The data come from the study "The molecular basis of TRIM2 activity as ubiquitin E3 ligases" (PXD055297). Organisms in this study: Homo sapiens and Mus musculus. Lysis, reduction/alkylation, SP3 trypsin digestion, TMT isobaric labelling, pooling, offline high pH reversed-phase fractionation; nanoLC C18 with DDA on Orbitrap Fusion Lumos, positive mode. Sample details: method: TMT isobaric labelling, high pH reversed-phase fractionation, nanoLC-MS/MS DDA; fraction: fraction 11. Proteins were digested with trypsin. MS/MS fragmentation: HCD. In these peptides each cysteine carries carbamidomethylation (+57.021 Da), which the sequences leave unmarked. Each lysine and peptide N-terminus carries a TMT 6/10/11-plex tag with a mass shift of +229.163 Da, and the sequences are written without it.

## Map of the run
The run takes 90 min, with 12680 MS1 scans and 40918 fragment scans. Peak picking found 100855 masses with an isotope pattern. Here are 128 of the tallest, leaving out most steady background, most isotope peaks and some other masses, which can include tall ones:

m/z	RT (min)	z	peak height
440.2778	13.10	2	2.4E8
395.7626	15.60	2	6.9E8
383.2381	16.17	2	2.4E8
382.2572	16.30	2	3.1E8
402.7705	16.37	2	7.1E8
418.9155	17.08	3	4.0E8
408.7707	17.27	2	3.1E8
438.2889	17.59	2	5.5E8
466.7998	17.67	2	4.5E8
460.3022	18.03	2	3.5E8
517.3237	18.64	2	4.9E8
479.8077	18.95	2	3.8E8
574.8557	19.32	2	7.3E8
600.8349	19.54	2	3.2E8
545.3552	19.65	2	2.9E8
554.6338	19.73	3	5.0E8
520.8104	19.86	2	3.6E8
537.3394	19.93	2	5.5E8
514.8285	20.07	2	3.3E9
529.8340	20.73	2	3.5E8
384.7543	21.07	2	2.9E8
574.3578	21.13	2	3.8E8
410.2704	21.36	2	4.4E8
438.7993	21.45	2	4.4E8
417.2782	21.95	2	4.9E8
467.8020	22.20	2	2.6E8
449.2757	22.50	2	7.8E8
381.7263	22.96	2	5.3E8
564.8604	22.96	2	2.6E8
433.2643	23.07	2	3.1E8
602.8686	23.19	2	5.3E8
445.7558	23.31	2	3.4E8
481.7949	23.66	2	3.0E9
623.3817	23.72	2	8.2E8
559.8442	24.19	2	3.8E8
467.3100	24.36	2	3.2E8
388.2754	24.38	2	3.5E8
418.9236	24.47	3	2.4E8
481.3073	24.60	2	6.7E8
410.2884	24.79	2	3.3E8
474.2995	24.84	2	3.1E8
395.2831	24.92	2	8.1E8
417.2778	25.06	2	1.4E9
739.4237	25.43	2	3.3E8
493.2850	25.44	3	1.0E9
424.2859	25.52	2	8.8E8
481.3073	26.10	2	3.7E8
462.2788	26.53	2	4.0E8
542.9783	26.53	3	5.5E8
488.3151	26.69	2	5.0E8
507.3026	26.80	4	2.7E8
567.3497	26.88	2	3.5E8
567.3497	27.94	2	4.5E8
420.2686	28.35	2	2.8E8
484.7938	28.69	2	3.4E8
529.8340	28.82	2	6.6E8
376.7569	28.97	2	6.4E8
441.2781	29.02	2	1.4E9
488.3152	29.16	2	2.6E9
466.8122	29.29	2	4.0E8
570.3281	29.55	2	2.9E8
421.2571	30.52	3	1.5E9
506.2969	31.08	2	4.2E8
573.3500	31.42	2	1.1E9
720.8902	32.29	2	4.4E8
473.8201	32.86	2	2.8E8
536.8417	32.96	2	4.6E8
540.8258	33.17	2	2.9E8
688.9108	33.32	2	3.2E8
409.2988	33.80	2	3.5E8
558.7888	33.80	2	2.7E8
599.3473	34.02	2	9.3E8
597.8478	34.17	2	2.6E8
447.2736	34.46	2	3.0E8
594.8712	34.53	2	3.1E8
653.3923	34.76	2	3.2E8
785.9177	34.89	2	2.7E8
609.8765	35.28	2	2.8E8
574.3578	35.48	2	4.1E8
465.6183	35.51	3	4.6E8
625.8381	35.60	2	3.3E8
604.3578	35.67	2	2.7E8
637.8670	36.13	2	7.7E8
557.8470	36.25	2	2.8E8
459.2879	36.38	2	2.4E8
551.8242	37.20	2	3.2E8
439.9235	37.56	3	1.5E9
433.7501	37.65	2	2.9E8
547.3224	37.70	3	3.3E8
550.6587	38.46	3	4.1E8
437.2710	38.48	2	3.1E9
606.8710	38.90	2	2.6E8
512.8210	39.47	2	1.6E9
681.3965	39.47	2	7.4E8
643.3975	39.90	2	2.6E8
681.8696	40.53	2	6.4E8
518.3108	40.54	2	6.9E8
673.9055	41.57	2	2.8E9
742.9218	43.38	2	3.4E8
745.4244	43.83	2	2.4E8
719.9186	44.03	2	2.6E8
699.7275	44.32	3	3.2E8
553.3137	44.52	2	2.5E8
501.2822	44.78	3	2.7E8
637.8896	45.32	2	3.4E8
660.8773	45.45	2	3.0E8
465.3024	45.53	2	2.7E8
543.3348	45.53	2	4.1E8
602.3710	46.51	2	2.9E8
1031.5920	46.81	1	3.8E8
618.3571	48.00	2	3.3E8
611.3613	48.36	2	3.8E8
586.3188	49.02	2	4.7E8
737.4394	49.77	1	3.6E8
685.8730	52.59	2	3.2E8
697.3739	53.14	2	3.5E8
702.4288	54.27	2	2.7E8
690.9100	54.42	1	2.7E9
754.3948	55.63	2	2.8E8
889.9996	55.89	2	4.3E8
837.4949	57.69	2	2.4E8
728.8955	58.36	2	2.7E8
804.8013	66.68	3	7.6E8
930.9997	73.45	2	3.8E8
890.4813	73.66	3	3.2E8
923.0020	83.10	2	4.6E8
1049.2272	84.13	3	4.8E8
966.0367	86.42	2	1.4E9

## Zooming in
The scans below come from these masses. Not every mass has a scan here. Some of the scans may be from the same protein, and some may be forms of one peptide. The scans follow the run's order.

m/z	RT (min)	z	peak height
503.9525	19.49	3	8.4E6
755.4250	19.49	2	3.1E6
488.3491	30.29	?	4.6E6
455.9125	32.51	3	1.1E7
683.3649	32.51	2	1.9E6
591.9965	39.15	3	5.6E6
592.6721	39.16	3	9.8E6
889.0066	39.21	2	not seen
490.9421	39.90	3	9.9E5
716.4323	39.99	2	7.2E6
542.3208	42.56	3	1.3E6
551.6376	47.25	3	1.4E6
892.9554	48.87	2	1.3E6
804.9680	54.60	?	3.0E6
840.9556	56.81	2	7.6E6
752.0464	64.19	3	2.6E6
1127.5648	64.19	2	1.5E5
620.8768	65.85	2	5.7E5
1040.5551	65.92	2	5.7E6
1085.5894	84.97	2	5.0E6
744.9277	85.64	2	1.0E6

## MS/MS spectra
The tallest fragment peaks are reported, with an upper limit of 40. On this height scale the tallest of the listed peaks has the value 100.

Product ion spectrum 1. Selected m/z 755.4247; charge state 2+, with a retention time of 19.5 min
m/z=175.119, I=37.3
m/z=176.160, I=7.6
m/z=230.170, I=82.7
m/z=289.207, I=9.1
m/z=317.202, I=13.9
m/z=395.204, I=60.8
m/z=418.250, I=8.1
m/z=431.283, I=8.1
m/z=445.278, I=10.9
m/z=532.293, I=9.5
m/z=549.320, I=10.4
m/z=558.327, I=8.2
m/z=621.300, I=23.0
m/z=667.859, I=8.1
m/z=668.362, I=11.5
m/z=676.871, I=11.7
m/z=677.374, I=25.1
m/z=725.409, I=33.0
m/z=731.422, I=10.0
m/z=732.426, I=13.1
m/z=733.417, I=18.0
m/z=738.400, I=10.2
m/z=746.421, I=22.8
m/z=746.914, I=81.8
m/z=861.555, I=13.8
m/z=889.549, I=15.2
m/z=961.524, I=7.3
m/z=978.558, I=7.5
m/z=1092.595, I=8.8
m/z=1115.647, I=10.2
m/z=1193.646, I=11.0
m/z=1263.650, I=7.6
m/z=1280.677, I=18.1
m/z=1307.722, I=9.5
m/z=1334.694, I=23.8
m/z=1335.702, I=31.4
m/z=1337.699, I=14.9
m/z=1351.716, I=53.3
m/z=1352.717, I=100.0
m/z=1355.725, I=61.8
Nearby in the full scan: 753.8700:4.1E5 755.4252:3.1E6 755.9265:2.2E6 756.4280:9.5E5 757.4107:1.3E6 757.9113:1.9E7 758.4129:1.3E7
Top candidate: STNKPEGYR
ID confidence: near certain, 99%
From: FAS-associated factor 2 (Faf2, Q3TDN2)
Ion assignments:
mz,ion
175.12,y1
230.17,intact tag
289.21,a1
317.20,b1
395.20,y3
418.25,b2
445.28,b4 2+
532.29,b3
549.32,b6-H2O 2+
558.33,b6 2+
621.30,y5
746.42,precursor-H2O 2+
746.91,precursor-NH3 2+
861.56,a4
889.55,b4
961.52,y6-NH3
978.56,y6
1092.60,y7
1115.65,b6
1193.65,y8

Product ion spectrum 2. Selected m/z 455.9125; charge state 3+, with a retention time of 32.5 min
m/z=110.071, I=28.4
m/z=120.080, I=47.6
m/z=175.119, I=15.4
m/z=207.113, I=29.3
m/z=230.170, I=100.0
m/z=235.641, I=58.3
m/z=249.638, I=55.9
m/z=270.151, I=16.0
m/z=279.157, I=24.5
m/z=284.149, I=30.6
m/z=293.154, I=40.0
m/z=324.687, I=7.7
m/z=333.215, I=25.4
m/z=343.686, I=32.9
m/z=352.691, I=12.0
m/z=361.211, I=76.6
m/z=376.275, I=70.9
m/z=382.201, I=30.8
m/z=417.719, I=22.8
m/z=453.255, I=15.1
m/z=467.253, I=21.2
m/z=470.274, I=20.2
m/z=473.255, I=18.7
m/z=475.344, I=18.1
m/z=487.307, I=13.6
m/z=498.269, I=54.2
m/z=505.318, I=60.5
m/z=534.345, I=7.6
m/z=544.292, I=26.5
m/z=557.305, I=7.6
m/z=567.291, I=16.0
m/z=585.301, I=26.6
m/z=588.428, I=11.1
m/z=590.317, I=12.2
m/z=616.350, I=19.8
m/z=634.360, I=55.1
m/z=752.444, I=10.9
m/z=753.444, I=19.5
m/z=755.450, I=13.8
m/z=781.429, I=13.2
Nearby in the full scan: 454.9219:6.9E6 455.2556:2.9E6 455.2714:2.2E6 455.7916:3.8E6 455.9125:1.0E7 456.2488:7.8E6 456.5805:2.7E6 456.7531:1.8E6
Top candidate: MHSFEEK
ID confidence: near certain, 99%
From: FAS-associated factor 2 (Faf2, Q3TDN2)
Ion assignments:
mz,ion
110.07,Imm-H
120.08,Imm-F
230.17,intact tag
249.64,b2 2+
284.15,b3-H2O 2+
293.15,b3 2+
333.22,a1
361.21,b1
376.28,y1
470.27,a2
487.31,y2-H2O
498.27,b2
505.32,y2
557.31,a3
567.29,b3-H2O
585.30,b3
616.35,y3-H2O
634.36,y3
781.43,y4

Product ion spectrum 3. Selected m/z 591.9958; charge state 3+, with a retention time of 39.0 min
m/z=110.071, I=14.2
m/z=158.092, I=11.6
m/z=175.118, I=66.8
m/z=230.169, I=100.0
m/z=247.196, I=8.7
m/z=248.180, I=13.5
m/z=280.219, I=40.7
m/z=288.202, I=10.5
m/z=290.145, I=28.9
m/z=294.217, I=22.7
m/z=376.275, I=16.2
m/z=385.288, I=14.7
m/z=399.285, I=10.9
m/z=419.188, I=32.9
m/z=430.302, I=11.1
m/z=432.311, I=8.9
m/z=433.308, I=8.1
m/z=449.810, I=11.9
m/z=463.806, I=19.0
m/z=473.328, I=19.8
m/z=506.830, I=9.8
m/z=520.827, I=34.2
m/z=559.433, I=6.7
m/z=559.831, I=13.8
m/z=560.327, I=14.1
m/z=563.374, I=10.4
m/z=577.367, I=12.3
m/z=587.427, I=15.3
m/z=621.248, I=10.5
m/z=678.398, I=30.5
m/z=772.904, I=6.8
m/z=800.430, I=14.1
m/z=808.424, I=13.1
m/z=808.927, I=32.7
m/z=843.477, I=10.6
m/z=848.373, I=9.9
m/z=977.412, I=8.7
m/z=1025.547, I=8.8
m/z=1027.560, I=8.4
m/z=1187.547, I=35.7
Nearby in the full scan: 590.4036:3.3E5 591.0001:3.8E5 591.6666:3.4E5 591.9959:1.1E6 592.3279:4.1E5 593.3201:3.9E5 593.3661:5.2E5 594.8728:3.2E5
Top candidate: KPLENLSDEDR
ID confidence: near certain, 99%
From: Formin-like protein 2 (Fmnl2, A2APV2)
Ion assignments:
mz,ion
158.09,y1-NH3
175.12,y1
230.17,intact tag
290.15,y2
294.22,b1 2+
399.29,b3 2+
419.19,y3
463.81,b4 2+
520.83,b5 2+
559.43,a1
577.37,b6 2+
587.43,b1
621.25,y5
678.40,b8 2+
800.43,b10 2+
848.37,y7
977.41,y8
1187.55,y10

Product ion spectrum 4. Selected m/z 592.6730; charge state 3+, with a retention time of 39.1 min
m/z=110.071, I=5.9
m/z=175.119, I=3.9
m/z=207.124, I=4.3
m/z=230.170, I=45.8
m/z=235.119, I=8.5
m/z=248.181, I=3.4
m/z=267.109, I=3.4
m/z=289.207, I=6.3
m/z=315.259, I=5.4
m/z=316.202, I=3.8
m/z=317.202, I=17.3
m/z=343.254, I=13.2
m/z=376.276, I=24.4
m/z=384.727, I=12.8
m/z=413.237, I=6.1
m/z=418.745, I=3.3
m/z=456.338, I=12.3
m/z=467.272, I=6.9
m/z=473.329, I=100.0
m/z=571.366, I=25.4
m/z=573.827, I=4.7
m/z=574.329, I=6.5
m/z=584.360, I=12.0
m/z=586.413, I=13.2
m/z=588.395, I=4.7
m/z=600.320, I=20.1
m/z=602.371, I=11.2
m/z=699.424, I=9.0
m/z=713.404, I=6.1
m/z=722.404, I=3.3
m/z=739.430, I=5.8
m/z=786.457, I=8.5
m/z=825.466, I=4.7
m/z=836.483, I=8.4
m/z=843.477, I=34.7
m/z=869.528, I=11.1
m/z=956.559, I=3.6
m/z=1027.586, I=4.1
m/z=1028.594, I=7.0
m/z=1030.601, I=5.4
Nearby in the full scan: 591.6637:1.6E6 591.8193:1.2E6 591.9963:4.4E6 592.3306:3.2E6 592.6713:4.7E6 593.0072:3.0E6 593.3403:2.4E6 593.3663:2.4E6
Top candidate: LIDQSGPPHEPK
ID confidence: near certain, 99%
From: Double-stranded RNA-specific adenosine deaminase (Adar, Q99MU3)
Ion assignments:
mz,ion
110.07,Imm-H
207.12,int. PH-CO
230.17,intact tag
235.12,int. PH
267.11,int. HE
315.26,a1
343.25,b1
376.28,y1
418.75,y5 2+
456.34,b2
467.27,y6 2+
473.33,y2
571.37,b3
584.36,y3-H2O
602.37,y3
699.42,b4
722.40,y4-NH3
739.43,y4
786.46,b5
825.47,b6-H2O
836.48,y5
843.48,b6

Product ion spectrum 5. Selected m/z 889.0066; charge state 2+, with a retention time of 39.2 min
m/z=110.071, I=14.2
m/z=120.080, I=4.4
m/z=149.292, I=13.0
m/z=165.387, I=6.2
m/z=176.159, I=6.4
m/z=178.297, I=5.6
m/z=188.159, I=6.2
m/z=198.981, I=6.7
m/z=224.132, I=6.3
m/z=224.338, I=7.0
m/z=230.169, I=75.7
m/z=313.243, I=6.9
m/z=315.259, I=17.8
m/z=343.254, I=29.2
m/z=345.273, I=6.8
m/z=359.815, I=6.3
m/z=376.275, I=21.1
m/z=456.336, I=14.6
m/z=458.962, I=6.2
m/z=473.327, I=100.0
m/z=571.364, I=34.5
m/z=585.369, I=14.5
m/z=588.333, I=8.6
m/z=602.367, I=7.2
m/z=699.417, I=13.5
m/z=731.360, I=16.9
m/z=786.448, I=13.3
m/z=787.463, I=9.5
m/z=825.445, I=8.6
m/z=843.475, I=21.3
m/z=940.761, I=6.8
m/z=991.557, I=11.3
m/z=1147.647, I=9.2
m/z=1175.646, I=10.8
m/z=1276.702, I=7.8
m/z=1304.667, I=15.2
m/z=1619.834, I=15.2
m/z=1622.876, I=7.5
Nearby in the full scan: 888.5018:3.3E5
Top candidate: LIDQSGPPHEPK isolated at M+1
ID confidence: near certain, 99%
From: Double-stranded RNA-specific adenosine deaminase (Adar, Q99MU3)
Ion assignments:
mz,ion
110.07,Imm-H
230.17,intact tag
315.26,a1
343.25,b1
376.28,y1
456.34,b2
473.33,y2
571.36,b3
602.37,y3
699.42,b4
786.45,b5
843.48,b6

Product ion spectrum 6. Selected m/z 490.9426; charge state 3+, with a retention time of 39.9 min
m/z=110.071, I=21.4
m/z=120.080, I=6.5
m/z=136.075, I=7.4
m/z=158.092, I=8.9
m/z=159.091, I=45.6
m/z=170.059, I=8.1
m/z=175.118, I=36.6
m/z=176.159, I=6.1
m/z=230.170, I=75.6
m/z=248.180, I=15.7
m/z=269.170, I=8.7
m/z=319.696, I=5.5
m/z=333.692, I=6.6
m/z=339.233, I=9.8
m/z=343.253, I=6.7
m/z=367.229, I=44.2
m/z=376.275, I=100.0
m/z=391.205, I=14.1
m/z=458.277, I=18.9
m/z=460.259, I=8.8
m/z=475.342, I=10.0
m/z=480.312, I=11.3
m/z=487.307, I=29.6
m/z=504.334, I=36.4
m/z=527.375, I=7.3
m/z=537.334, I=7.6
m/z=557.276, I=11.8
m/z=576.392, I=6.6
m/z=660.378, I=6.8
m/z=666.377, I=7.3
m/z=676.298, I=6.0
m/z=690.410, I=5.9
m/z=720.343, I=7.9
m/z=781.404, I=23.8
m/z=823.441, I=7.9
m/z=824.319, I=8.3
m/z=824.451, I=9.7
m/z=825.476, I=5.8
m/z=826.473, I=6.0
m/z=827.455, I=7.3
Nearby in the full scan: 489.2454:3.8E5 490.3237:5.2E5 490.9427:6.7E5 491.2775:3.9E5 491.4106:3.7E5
Top candidate: HLGEDWQK
ID confidence: near certain, 99%
From: Centromere/kinetochore protein zw10 homolog (Zw10, O54692)
Ion assignments:
mz,ion
110.07,Imm-H
159.09,Imm-W
230.17,intact tag
269.17,b3 2+
333.69,b4 2+
339.23,a1
367.23,b1
376.28,y1
391.21,b5 2+
480.31,b2
487.31,y2-NH3
504.33,y2
537.33,b3
666.38,b4
690.41,y3
781.40,b5

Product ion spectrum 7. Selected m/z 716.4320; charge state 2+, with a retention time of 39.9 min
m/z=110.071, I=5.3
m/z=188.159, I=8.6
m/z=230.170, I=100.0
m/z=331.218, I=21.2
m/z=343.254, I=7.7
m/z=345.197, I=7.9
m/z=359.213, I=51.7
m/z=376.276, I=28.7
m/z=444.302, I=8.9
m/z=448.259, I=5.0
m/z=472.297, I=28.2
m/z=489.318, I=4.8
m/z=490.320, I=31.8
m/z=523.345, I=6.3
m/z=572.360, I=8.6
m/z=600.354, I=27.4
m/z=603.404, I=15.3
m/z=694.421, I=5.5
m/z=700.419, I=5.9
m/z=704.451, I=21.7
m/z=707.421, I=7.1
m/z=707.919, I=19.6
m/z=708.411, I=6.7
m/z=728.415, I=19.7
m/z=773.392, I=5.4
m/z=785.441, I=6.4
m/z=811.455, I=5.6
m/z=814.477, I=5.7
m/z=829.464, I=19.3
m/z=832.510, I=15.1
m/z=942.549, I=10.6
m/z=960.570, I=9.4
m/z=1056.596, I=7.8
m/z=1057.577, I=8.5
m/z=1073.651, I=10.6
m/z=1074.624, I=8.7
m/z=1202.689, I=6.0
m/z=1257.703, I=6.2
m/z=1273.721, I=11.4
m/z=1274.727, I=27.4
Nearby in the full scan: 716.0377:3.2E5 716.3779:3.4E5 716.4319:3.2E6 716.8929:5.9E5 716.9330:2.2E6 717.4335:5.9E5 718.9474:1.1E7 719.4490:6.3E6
Top candidate: ELQQTINK
ID confidence: near certain, 99%
From: Kinetochore protein NDC80 homolog (Ndc80, Q9D0F1) (or a close relative)
Ion assignments:
mz,ion
230.17,intact tag
331.22,a1
359.21,b1
376.28,y1
444.30,a2
472.30,b2
490.32,y2
572.36,a3
600.35,b3
603.40,y3
700.42,a4
704.45,y4
707.92,precursor-NH3 2+
728.42,b4
811.46,b5-H2O
829.46,b5
832.51,y5
942.55,b6
960.57,y6
1056.60,b7
1073.65,y7

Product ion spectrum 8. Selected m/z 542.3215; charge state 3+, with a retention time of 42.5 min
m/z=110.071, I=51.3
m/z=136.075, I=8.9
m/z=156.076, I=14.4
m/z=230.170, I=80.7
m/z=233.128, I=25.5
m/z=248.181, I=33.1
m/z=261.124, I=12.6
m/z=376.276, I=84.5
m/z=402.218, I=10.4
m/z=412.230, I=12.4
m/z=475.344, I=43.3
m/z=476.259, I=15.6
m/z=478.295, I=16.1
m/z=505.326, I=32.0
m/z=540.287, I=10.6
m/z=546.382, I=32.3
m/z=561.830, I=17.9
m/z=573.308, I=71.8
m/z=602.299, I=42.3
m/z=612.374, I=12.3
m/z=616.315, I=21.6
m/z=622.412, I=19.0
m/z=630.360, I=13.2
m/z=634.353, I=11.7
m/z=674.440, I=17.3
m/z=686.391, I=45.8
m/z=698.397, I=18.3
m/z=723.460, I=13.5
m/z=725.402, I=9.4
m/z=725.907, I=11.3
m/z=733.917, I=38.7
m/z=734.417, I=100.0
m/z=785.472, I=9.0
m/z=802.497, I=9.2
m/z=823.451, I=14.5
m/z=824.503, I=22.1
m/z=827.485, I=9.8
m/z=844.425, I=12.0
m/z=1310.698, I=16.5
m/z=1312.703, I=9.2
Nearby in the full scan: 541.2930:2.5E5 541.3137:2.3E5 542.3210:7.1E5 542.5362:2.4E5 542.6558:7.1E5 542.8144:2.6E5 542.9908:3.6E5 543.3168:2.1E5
Top candidate: LDDLHQQAVK
ID confidence: near certain, 99%
From: Kinetochore protein NDC80 homolog (Ndc80, Q9D0F1)
Ion assignments:
mz,ion
110.07,Imm-H
230.17,intact tag
376.28,y1
412.23,b5 2+
475.34,y2
476.26,b6 2+
540.29,b7 2+
546.38,y3
573.31,b3
674.44,y4
686.39,b4
785.47,y5-NH3
802.50,y5
823.45,b5

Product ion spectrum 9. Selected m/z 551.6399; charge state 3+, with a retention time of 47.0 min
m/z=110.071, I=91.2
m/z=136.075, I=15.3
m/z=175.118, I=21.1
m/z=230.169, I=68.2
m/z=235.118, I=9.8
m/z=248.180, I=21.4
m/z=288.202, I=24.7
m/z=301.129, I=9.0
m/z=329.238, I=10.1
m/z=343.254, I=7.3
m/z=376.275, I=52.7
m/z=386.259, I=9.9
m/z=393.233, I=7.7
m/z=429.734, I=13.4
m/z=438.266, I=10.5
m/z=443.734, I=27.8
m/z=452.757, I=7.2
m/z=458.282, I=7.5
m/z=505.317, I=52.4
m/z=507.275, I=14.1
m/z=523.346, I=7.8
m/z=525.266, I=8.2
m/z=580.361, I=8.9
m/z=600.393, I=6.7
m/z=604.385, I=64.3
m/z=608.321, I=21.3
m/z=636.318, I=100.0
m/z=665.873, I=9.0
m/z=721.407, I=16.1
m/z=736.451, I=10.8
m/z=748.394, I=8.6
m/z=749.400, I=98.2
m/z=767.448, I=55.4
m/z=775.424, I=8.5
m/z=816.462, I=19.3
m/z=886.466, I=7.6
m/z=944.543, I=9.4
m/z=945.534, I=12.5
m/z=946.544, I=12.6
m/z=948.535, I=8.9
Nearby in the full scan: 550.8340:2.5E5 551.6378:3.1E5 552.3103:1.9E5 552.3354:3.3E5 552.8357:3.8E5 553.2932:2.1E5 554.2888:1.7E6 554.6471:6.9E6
Top candidate: YNELHYVEK
ID confidence: near certain, 99%
From: Formin-like protein 2 (Fmnl2, A2APV2)
Ion assignments:
mz,ion
110.07,Imm-H
136.08,Imm-Y
230.17,intact tag
301.13,int. HY
376.28,y1
393.23,b1
443.73,b5 2+
452.76,y5 2+
505.32,y2
507.28,b2
525.27,b6 2+
604.39,y3
608.32,a3
636.32,b3
721.41,a4
749.40,b4
767.45,y4
886.47,b5

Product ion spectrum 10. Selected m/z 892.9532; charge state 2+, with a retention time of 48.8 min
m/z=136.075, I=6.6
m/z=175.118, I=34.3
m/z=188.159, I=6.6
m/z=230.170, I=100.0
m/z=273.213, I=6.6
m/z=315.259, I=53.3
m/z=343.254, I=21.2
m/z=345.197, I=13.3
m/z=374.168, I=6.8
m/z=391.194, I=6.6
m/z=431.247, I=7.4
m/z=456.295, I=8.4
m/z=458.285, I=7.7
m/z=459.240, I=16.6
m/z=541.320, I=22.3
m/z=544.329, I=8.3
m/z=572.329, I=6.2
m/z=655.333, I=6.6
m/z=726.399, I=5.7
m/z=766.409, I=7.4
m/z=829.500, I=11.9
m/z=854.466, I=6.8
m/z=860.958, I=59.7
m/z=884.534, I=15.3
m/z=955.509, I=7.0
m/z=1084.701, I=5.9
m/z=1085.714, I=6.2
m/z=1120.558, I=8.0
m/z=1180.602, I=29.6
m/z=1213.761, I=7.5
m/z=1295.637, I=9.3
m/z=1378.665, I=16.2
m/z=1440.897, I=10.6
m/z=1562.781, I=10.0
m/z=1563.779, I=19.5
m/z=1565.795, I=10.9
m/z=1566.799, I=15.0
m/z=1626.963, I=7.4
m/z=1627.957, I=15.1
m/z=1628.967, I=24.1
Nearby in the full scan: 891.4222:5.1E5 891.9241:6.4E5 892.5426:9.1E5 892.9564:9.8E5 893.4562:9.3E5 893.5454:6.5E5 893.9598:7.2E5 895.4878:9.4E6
Top candidate: IM[Oxidation]DANQTYLVSER
ID confidence: near certain, 99%
From: FAS-associated factor 2 (Faf2, Q3TDN2)
Ion assignments:
mz,ion
136.08,Imm-Y
175.12,y1
230.17,intact tag
315.26,a1
343.25,b1
374.17,y3-NH3
391.19,y3
541.32,b3-CH4SO
726.40,b5-CH4SO
766.41,y6
860.96,precursor-CH4SO 2+
955.51,b7-CH4SO
1180.60,y10
1295.64,b9
1378.67,y12-CH4SO

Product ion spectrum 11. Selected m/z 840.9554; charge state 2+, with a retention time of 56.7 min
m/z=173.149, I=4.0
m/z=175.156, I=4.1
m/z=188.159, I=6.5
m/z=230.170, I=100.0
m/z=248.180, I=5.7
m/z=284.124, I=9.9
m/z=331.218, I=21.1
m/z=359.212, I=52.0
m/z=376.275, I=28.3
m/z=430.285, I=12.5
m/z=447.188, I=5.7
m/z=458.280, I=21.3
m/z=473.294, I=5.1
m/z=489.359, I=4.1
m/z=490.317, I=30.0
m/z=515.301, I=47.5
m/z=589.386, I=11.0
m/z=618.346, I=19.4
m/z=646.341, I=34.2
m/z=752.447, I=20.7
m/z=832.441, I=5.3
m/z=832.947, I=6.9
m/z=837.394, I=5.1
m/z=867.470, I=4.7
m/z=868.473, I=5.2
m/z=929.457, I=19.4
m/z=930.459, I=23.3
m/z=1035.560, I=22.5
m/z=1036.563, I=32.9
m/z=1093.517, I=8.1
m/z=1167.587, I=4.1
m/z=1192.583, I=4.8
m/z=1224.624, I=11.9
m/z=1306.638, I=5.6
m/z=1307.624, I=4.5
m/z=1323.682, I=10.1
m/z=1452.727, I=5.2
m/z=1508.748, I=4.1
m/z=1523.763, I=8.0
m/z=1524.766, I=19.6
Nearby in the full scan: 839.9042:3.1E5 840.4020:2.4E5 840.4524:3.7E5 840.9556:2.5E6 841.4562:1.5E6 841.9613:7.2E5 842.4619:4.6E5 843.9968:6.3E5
Top candidate: EVGMPADYVNK
ID confidence: near certain, 99%
From: Cullin-5 (Cul5, Q9D5V5)
Ion assignments:
mz,ion
230.17,intact tag
284.12,int. PAD
331.22,a1
359.21,b1
376.28,y1
430.29,a2
447.19,int. PADY
458.28,b2
473.29,y2-NH3
490.32,y2
515.30,b3
589.39,y3
618.35,a4
646.34,b4
752.45,y4
832.44,precursor-NH3 2+
832.95,precursor-NH3 2+ 13C
867.47,y5
868.47,y5 13C
929.46,b7
1035.56,y7

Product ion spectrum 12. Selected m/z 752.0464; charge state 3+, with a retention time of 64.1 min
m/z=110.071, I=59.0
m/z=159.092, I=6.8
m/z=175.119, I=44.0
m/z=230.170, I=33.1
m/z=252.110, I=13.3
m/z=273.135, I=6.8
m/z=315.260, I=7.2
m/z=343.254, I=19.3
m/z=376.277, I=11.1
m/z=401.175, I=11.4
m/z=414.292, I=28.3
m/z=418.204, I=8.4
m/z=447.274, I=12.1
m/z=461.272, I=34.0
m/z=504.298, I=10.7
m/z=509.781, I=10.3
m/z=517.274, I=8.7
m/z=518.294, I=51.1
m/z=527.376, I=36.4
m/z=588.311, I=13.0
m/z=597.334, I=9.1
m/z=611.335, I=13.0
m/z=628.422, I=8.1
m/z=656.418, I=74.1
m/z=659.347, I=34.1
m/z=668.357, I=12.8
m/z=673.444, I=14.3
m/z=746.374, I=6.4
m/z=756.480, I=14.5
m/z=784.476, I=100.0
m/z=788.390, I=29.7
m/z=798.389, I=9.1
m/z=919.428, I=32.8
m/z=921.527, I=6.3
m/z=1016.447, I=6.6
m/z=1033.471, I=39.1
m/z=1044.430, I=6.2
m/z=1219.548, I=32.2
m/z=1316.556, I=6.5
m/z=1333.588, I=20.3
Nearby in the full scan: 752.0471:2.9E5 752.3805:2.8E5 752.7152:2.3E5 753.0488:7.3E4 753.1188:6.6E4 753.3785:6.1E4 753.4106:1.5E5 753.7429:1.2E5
Top candidate: LALEQHNWNMEAAVQDR
ID confidence: near certain, 99%
From: FAS-associated factor 2 (Faf2, Q3TDN2)
Ion assignments:
mz,ion
110.07,Imm-H
159.09,Imm-W
175.12,y1
230.17,intact tag
252.11,int. HN
315.26,a1
343.25,b1
401.18,y3-NH3
414.29,b2
418.20,y3
461.27,b6 2+
509.78,b7-NH3 2+
517.27,y4
518.29,b7 2+
527.38,b3
588.31,y5
611.34,b8 2+
628.42,a4
656.42,b4
659.35,y6
668.36,b9 2+
746.37,precursor-NH3 3+
756.48,a5
784.48,b5
788.39,y7
798.39,b11 2+
919.43,y8
1016.45,y9-NH3
1033.47,y9
1219.55,y10
1333.59,y11

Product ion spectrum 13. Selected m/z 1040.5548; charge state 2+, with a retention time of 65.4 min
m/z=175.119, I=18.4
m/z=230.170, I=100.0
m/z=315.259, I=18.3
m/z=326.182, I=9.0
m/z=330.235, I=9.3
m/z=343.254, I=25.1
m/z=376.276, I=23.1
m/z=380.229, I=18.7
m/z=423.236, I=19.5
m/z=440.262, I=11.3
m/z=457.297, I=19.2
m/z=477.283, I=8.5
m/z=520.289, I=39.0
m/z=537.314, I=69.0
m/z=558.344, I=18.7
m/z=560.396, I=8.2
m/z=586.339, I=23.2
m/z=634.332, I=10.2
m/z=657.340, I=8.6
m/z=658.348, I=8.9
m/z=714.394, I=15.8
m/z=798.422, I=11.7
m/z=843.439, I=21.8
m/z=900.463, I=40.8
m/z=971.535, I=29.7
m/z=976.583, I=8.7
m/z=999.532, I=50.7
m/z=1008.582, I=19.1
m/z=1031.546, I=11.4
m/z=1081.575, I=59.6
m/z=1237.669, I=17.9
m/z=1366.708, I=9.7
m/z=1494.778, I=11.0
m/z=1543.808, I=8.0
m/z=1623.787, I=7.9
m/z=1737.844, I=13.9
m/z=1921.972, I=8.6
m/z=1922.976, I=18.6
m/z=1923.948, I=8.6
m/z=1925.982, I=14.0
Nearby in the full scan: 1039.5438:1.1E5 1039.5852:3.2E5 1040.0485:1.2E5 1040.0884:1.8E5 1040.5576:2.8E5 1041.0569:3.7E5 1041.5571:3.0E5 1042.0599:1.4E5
Top candidate: LNEQEGVPSVFNPPPAR
ID confidence: near certain, 99%
From: FAS-associated factor 2 (Faf2, Q3TDN2)
Ion assignments:
mz,ion
175.12,y1
230.17,intact tag
315.26,a1
326.18,y3-NH3
343.25,b1
423.24,y4-NH3
440.26,y4
457.30,b2
520.29,y5-NH3
537.31,y5
558.34,a3
586.34,b3
634.33,y6-NH3
714.39,b4
798.42,y7
843.44,b5
900.46,b6
971.54,a7
999.53,b7
1031.55,precursor-H2O 2+
1081.58,y10
1237.67,y12
1366.71,y13
1494.78,y14
1543.81,b12
1737.84,y16

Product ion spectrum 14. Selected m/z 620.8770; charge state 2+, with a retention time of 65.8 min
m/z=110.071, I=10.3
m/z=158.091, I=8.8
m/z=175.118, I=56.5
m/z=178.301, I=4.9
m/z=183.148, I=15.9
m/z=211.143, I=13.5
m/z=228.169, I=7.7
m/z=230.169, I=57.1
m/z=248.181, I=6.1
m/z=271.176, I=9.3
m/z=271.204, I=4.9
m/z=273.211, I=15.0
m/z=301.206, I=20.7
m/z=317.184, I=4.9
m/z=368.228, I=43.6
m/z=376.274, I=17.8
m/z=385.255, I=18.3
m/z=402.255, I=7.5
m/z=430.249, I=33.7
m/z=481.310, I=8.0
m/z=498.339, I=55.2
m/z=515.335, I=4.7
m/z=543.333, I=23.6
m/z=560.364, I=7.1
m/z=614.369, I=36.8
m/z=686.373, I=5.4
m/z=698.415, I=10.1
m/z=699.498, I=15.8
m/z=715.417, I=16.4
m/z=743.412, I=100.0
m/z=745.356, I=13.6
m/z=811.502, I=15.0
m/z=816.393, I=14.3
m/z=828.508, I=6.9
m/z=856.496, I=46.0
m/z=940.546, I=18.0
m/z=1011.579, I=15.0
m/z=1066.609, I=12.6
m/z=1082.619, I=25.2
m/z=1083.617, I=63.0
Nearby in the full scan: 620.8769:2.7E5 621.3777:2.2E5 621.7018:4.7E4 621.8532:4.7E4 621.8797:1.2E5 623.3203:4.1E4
Top candidate: AELAELPLR
ID confidence: near certain, 99%
From: Vacuolar protein sorting-associated protein 35 (Vps35, Q9EQH3)
Ion assignments:
mz,ion
158.09,y1-NH3
175.12,y1
183.15,int. LP-CO
211.14,int. LP
230.17,intact tag
271.18,y2-NH3
273.21,a1
301.21,b1
368.23,y3-NH3
385.26,y3
402.26,a2
430.25,b2
481.31,y4-NH3
498.34,y4
515.34,a3
543.33,b3
614.37,b4
698.42,y6
715.42,a5
743.41,b5
811.50,y7
856.50,b6
940.55,y8

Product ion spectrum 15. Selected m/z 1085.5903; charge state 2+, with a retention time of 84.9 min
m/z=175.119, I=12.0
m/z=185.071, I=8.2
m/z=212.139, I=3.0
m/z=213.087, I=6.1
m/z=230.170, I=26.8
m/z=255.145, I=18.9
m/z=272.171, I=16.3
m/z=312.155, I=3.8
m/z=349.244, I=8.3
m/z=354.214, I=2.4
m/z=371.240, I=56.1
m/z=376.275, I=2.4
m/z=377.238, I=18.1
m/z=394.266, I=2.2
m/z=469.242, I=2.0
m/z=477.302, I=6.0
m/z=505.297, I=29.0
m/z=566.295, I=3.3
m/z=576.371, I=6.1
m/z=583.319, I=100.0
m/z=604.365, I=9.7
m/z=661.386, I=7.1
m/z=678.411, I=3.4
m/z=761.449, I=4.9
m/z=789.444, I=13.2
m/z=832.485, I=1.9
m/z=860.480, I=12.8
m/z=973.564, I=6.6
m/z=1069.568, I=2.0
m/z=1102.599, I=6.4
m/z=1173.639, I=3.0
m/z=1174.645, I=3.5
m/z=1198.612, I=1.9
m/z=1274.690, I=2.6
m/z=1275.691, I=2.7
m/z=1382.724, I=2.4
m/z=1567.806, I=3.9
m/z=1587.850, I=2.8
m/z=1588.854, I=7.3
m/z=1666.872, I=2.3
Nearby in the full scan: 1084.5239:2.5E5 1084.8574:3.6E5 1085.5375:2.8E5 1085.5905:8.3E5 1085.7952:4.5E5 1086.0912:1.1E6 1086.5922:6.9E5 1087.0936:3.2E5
Top candidate: FQVGQAIEATVVDPDVPR
ID confidence: near certain, 99%
From: Protein RRP5 homolog (Pdcd11, Q6NS46)
Ion assignments:
mz,ion
175.12,y1
213.09,int. DP
230.17,intact tag
255.15,y2-NH3
272.17,y2
312.16,int. VDP
349.24,a1
354.21,y3-NH3
371.24,y3
377.24,b1
469.24,y4-NH3
477.30,a2
505.30,b2
566.30,y5-NH3
576.37,a3
583.32,y5
604.37,b3
661.39,b4
761.45,a5
789.44,b5
832.49,a6
860.48,b6
973.56,b7
1102.60,b8
1173.64,b9
1174.65,b9 13C
1274.69,b10
1275.69,b10 13C
1587.85,b13

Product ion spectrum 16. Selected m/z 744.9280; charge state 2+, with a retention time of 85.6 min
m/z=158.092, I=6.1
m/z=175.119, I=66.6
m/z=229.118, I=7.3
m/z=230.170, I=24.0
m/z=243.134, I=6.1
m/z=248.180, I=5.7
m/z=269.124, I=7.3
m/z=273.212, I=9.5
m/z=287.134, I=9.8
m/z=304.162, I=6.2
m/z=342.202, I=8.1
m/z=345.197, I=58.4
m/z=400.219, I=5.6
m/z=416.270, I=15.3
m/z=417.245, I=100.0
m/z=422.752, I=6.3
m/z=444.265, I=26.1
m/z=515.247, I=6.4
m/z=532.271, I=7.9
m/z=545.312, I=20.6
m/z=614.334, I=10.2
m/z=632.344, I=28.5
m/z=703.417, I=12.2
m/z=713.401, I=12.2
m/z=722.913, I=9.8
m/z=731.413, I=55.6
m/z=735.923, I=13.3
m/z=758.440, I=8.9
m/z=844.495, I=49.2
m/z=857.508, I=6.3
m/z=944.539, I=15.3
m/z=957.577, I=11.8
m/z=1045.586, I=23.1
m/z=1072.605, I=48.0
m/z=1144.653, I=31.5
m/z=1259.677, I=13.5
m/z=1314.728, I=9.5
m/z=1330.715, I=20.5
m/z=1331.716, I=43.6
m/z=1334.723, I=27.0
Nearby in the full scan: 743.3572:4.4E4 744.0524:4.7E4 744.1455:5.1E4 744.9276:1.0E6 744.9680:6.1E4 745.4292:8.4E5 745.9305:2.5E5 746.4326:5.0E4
Top candidate: DVTSVLIDLER
ID confidence: near certain, 99%
From: Double-stranded RNA-specific adenosine deaminase (Adar, Q99MU3)
Ion assignments:
mz,ion
158.09,y1-NH3
175.12,y1
229.12,int. ID
230.17,intact tag
243.13,int. LE
287.13,y2-NH3
304.16,y2
342.20,int. LID
345.20,b1
400.22,y3-NH3
416.27,a2
417.25,y3
444.27,b2
515.25,y4-NH3
532.27,y4
545.31,b3
614.33,b4-H2O
632.34,b4
703.42,a5
713.40,b5-H2O
731.41,b5
735.92,precursor-H2O 2+
758.44,y6
844.50,b6
857.51,y7
944.54,y8
957.58,b7
1045.59,y9
1072.61,b8
1144.65,y10
1314.73,b10

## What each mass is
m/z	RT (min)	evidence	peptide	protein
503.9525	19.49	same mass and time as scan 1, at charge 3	STNKPEGYR	Faf2
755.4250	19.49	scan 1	STNKPEGYR	Faf2
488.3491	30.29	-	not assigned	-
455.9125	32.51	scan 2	MHSFEEK	Faf2
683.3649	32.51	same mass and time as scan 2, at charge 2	MHSFEEK	Faf2
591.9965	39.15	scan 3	KPLENLSDEDR	Fmnl2
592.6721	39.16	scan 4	LIDQSGPPHEPK	Adar
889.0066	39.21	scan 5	LIDQSGPPHEPK isolated at M+1	Adar
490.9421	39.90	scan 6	HLGEDWQK	Zw10
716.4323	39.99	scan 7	ELQQTINK	Ndc80 (or a close relative)
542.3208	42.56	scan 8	LDDLHQQAVK	Ndc80
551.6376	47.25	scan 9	YNELHYVEK	Fmnl2
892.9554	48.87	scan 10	IM[Oxidation]DANQTYLVSER	Faf2
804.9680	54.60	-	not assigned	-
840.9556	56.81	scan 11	EVGMPADYVNK	Cul5
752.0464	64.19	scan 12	LALEQHNWNMEAAVQDR	Faf2
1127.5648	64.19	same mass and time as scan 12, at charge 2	LALEQHNWNMEAAVQDR	Faf2
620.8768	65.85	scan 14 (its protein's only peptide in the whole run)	AELAELPLR	Vps35 (rests on one peptide)
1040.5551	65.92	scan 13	LNEQEGVPSVFNPPPAR	Faf2
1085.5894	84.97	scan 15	FQVGQAIEATVVDPDVPR	Pdcd11
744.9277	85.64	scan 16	DVTSVLIDLER	Adar

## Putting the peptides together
- Scans 1, 2, 10, 12 and 13: 5 peptides of FAS-associated factor 2 (Faf2, Q3TDN2). These scans cover residues 34-67, 140-146, 212-220 and 265-277 of its 445 residues.
- Scans 3 and 9: 2 peptides of Formin-like protein 2 (Fmnl2, A2APV2). These scans cover residues 756-766 and 881-889 of its 1086 residues.
- Scans 4, 5 and 16: 2 peptides of Double-stranded RNA-specific adenosine deaminase (Adar, Q99MU3). These scans cover residues 282-292 and 695-706 of its 1178 residues.
- Scans 7 and 8: 2 peptides of Kinetochore protein NDC80 homolog (Ndc80, Q9D0F1). These scans cover residues 375-382 and 510-519 of its 642 residues. 1 of the peptides could also come from a close relative.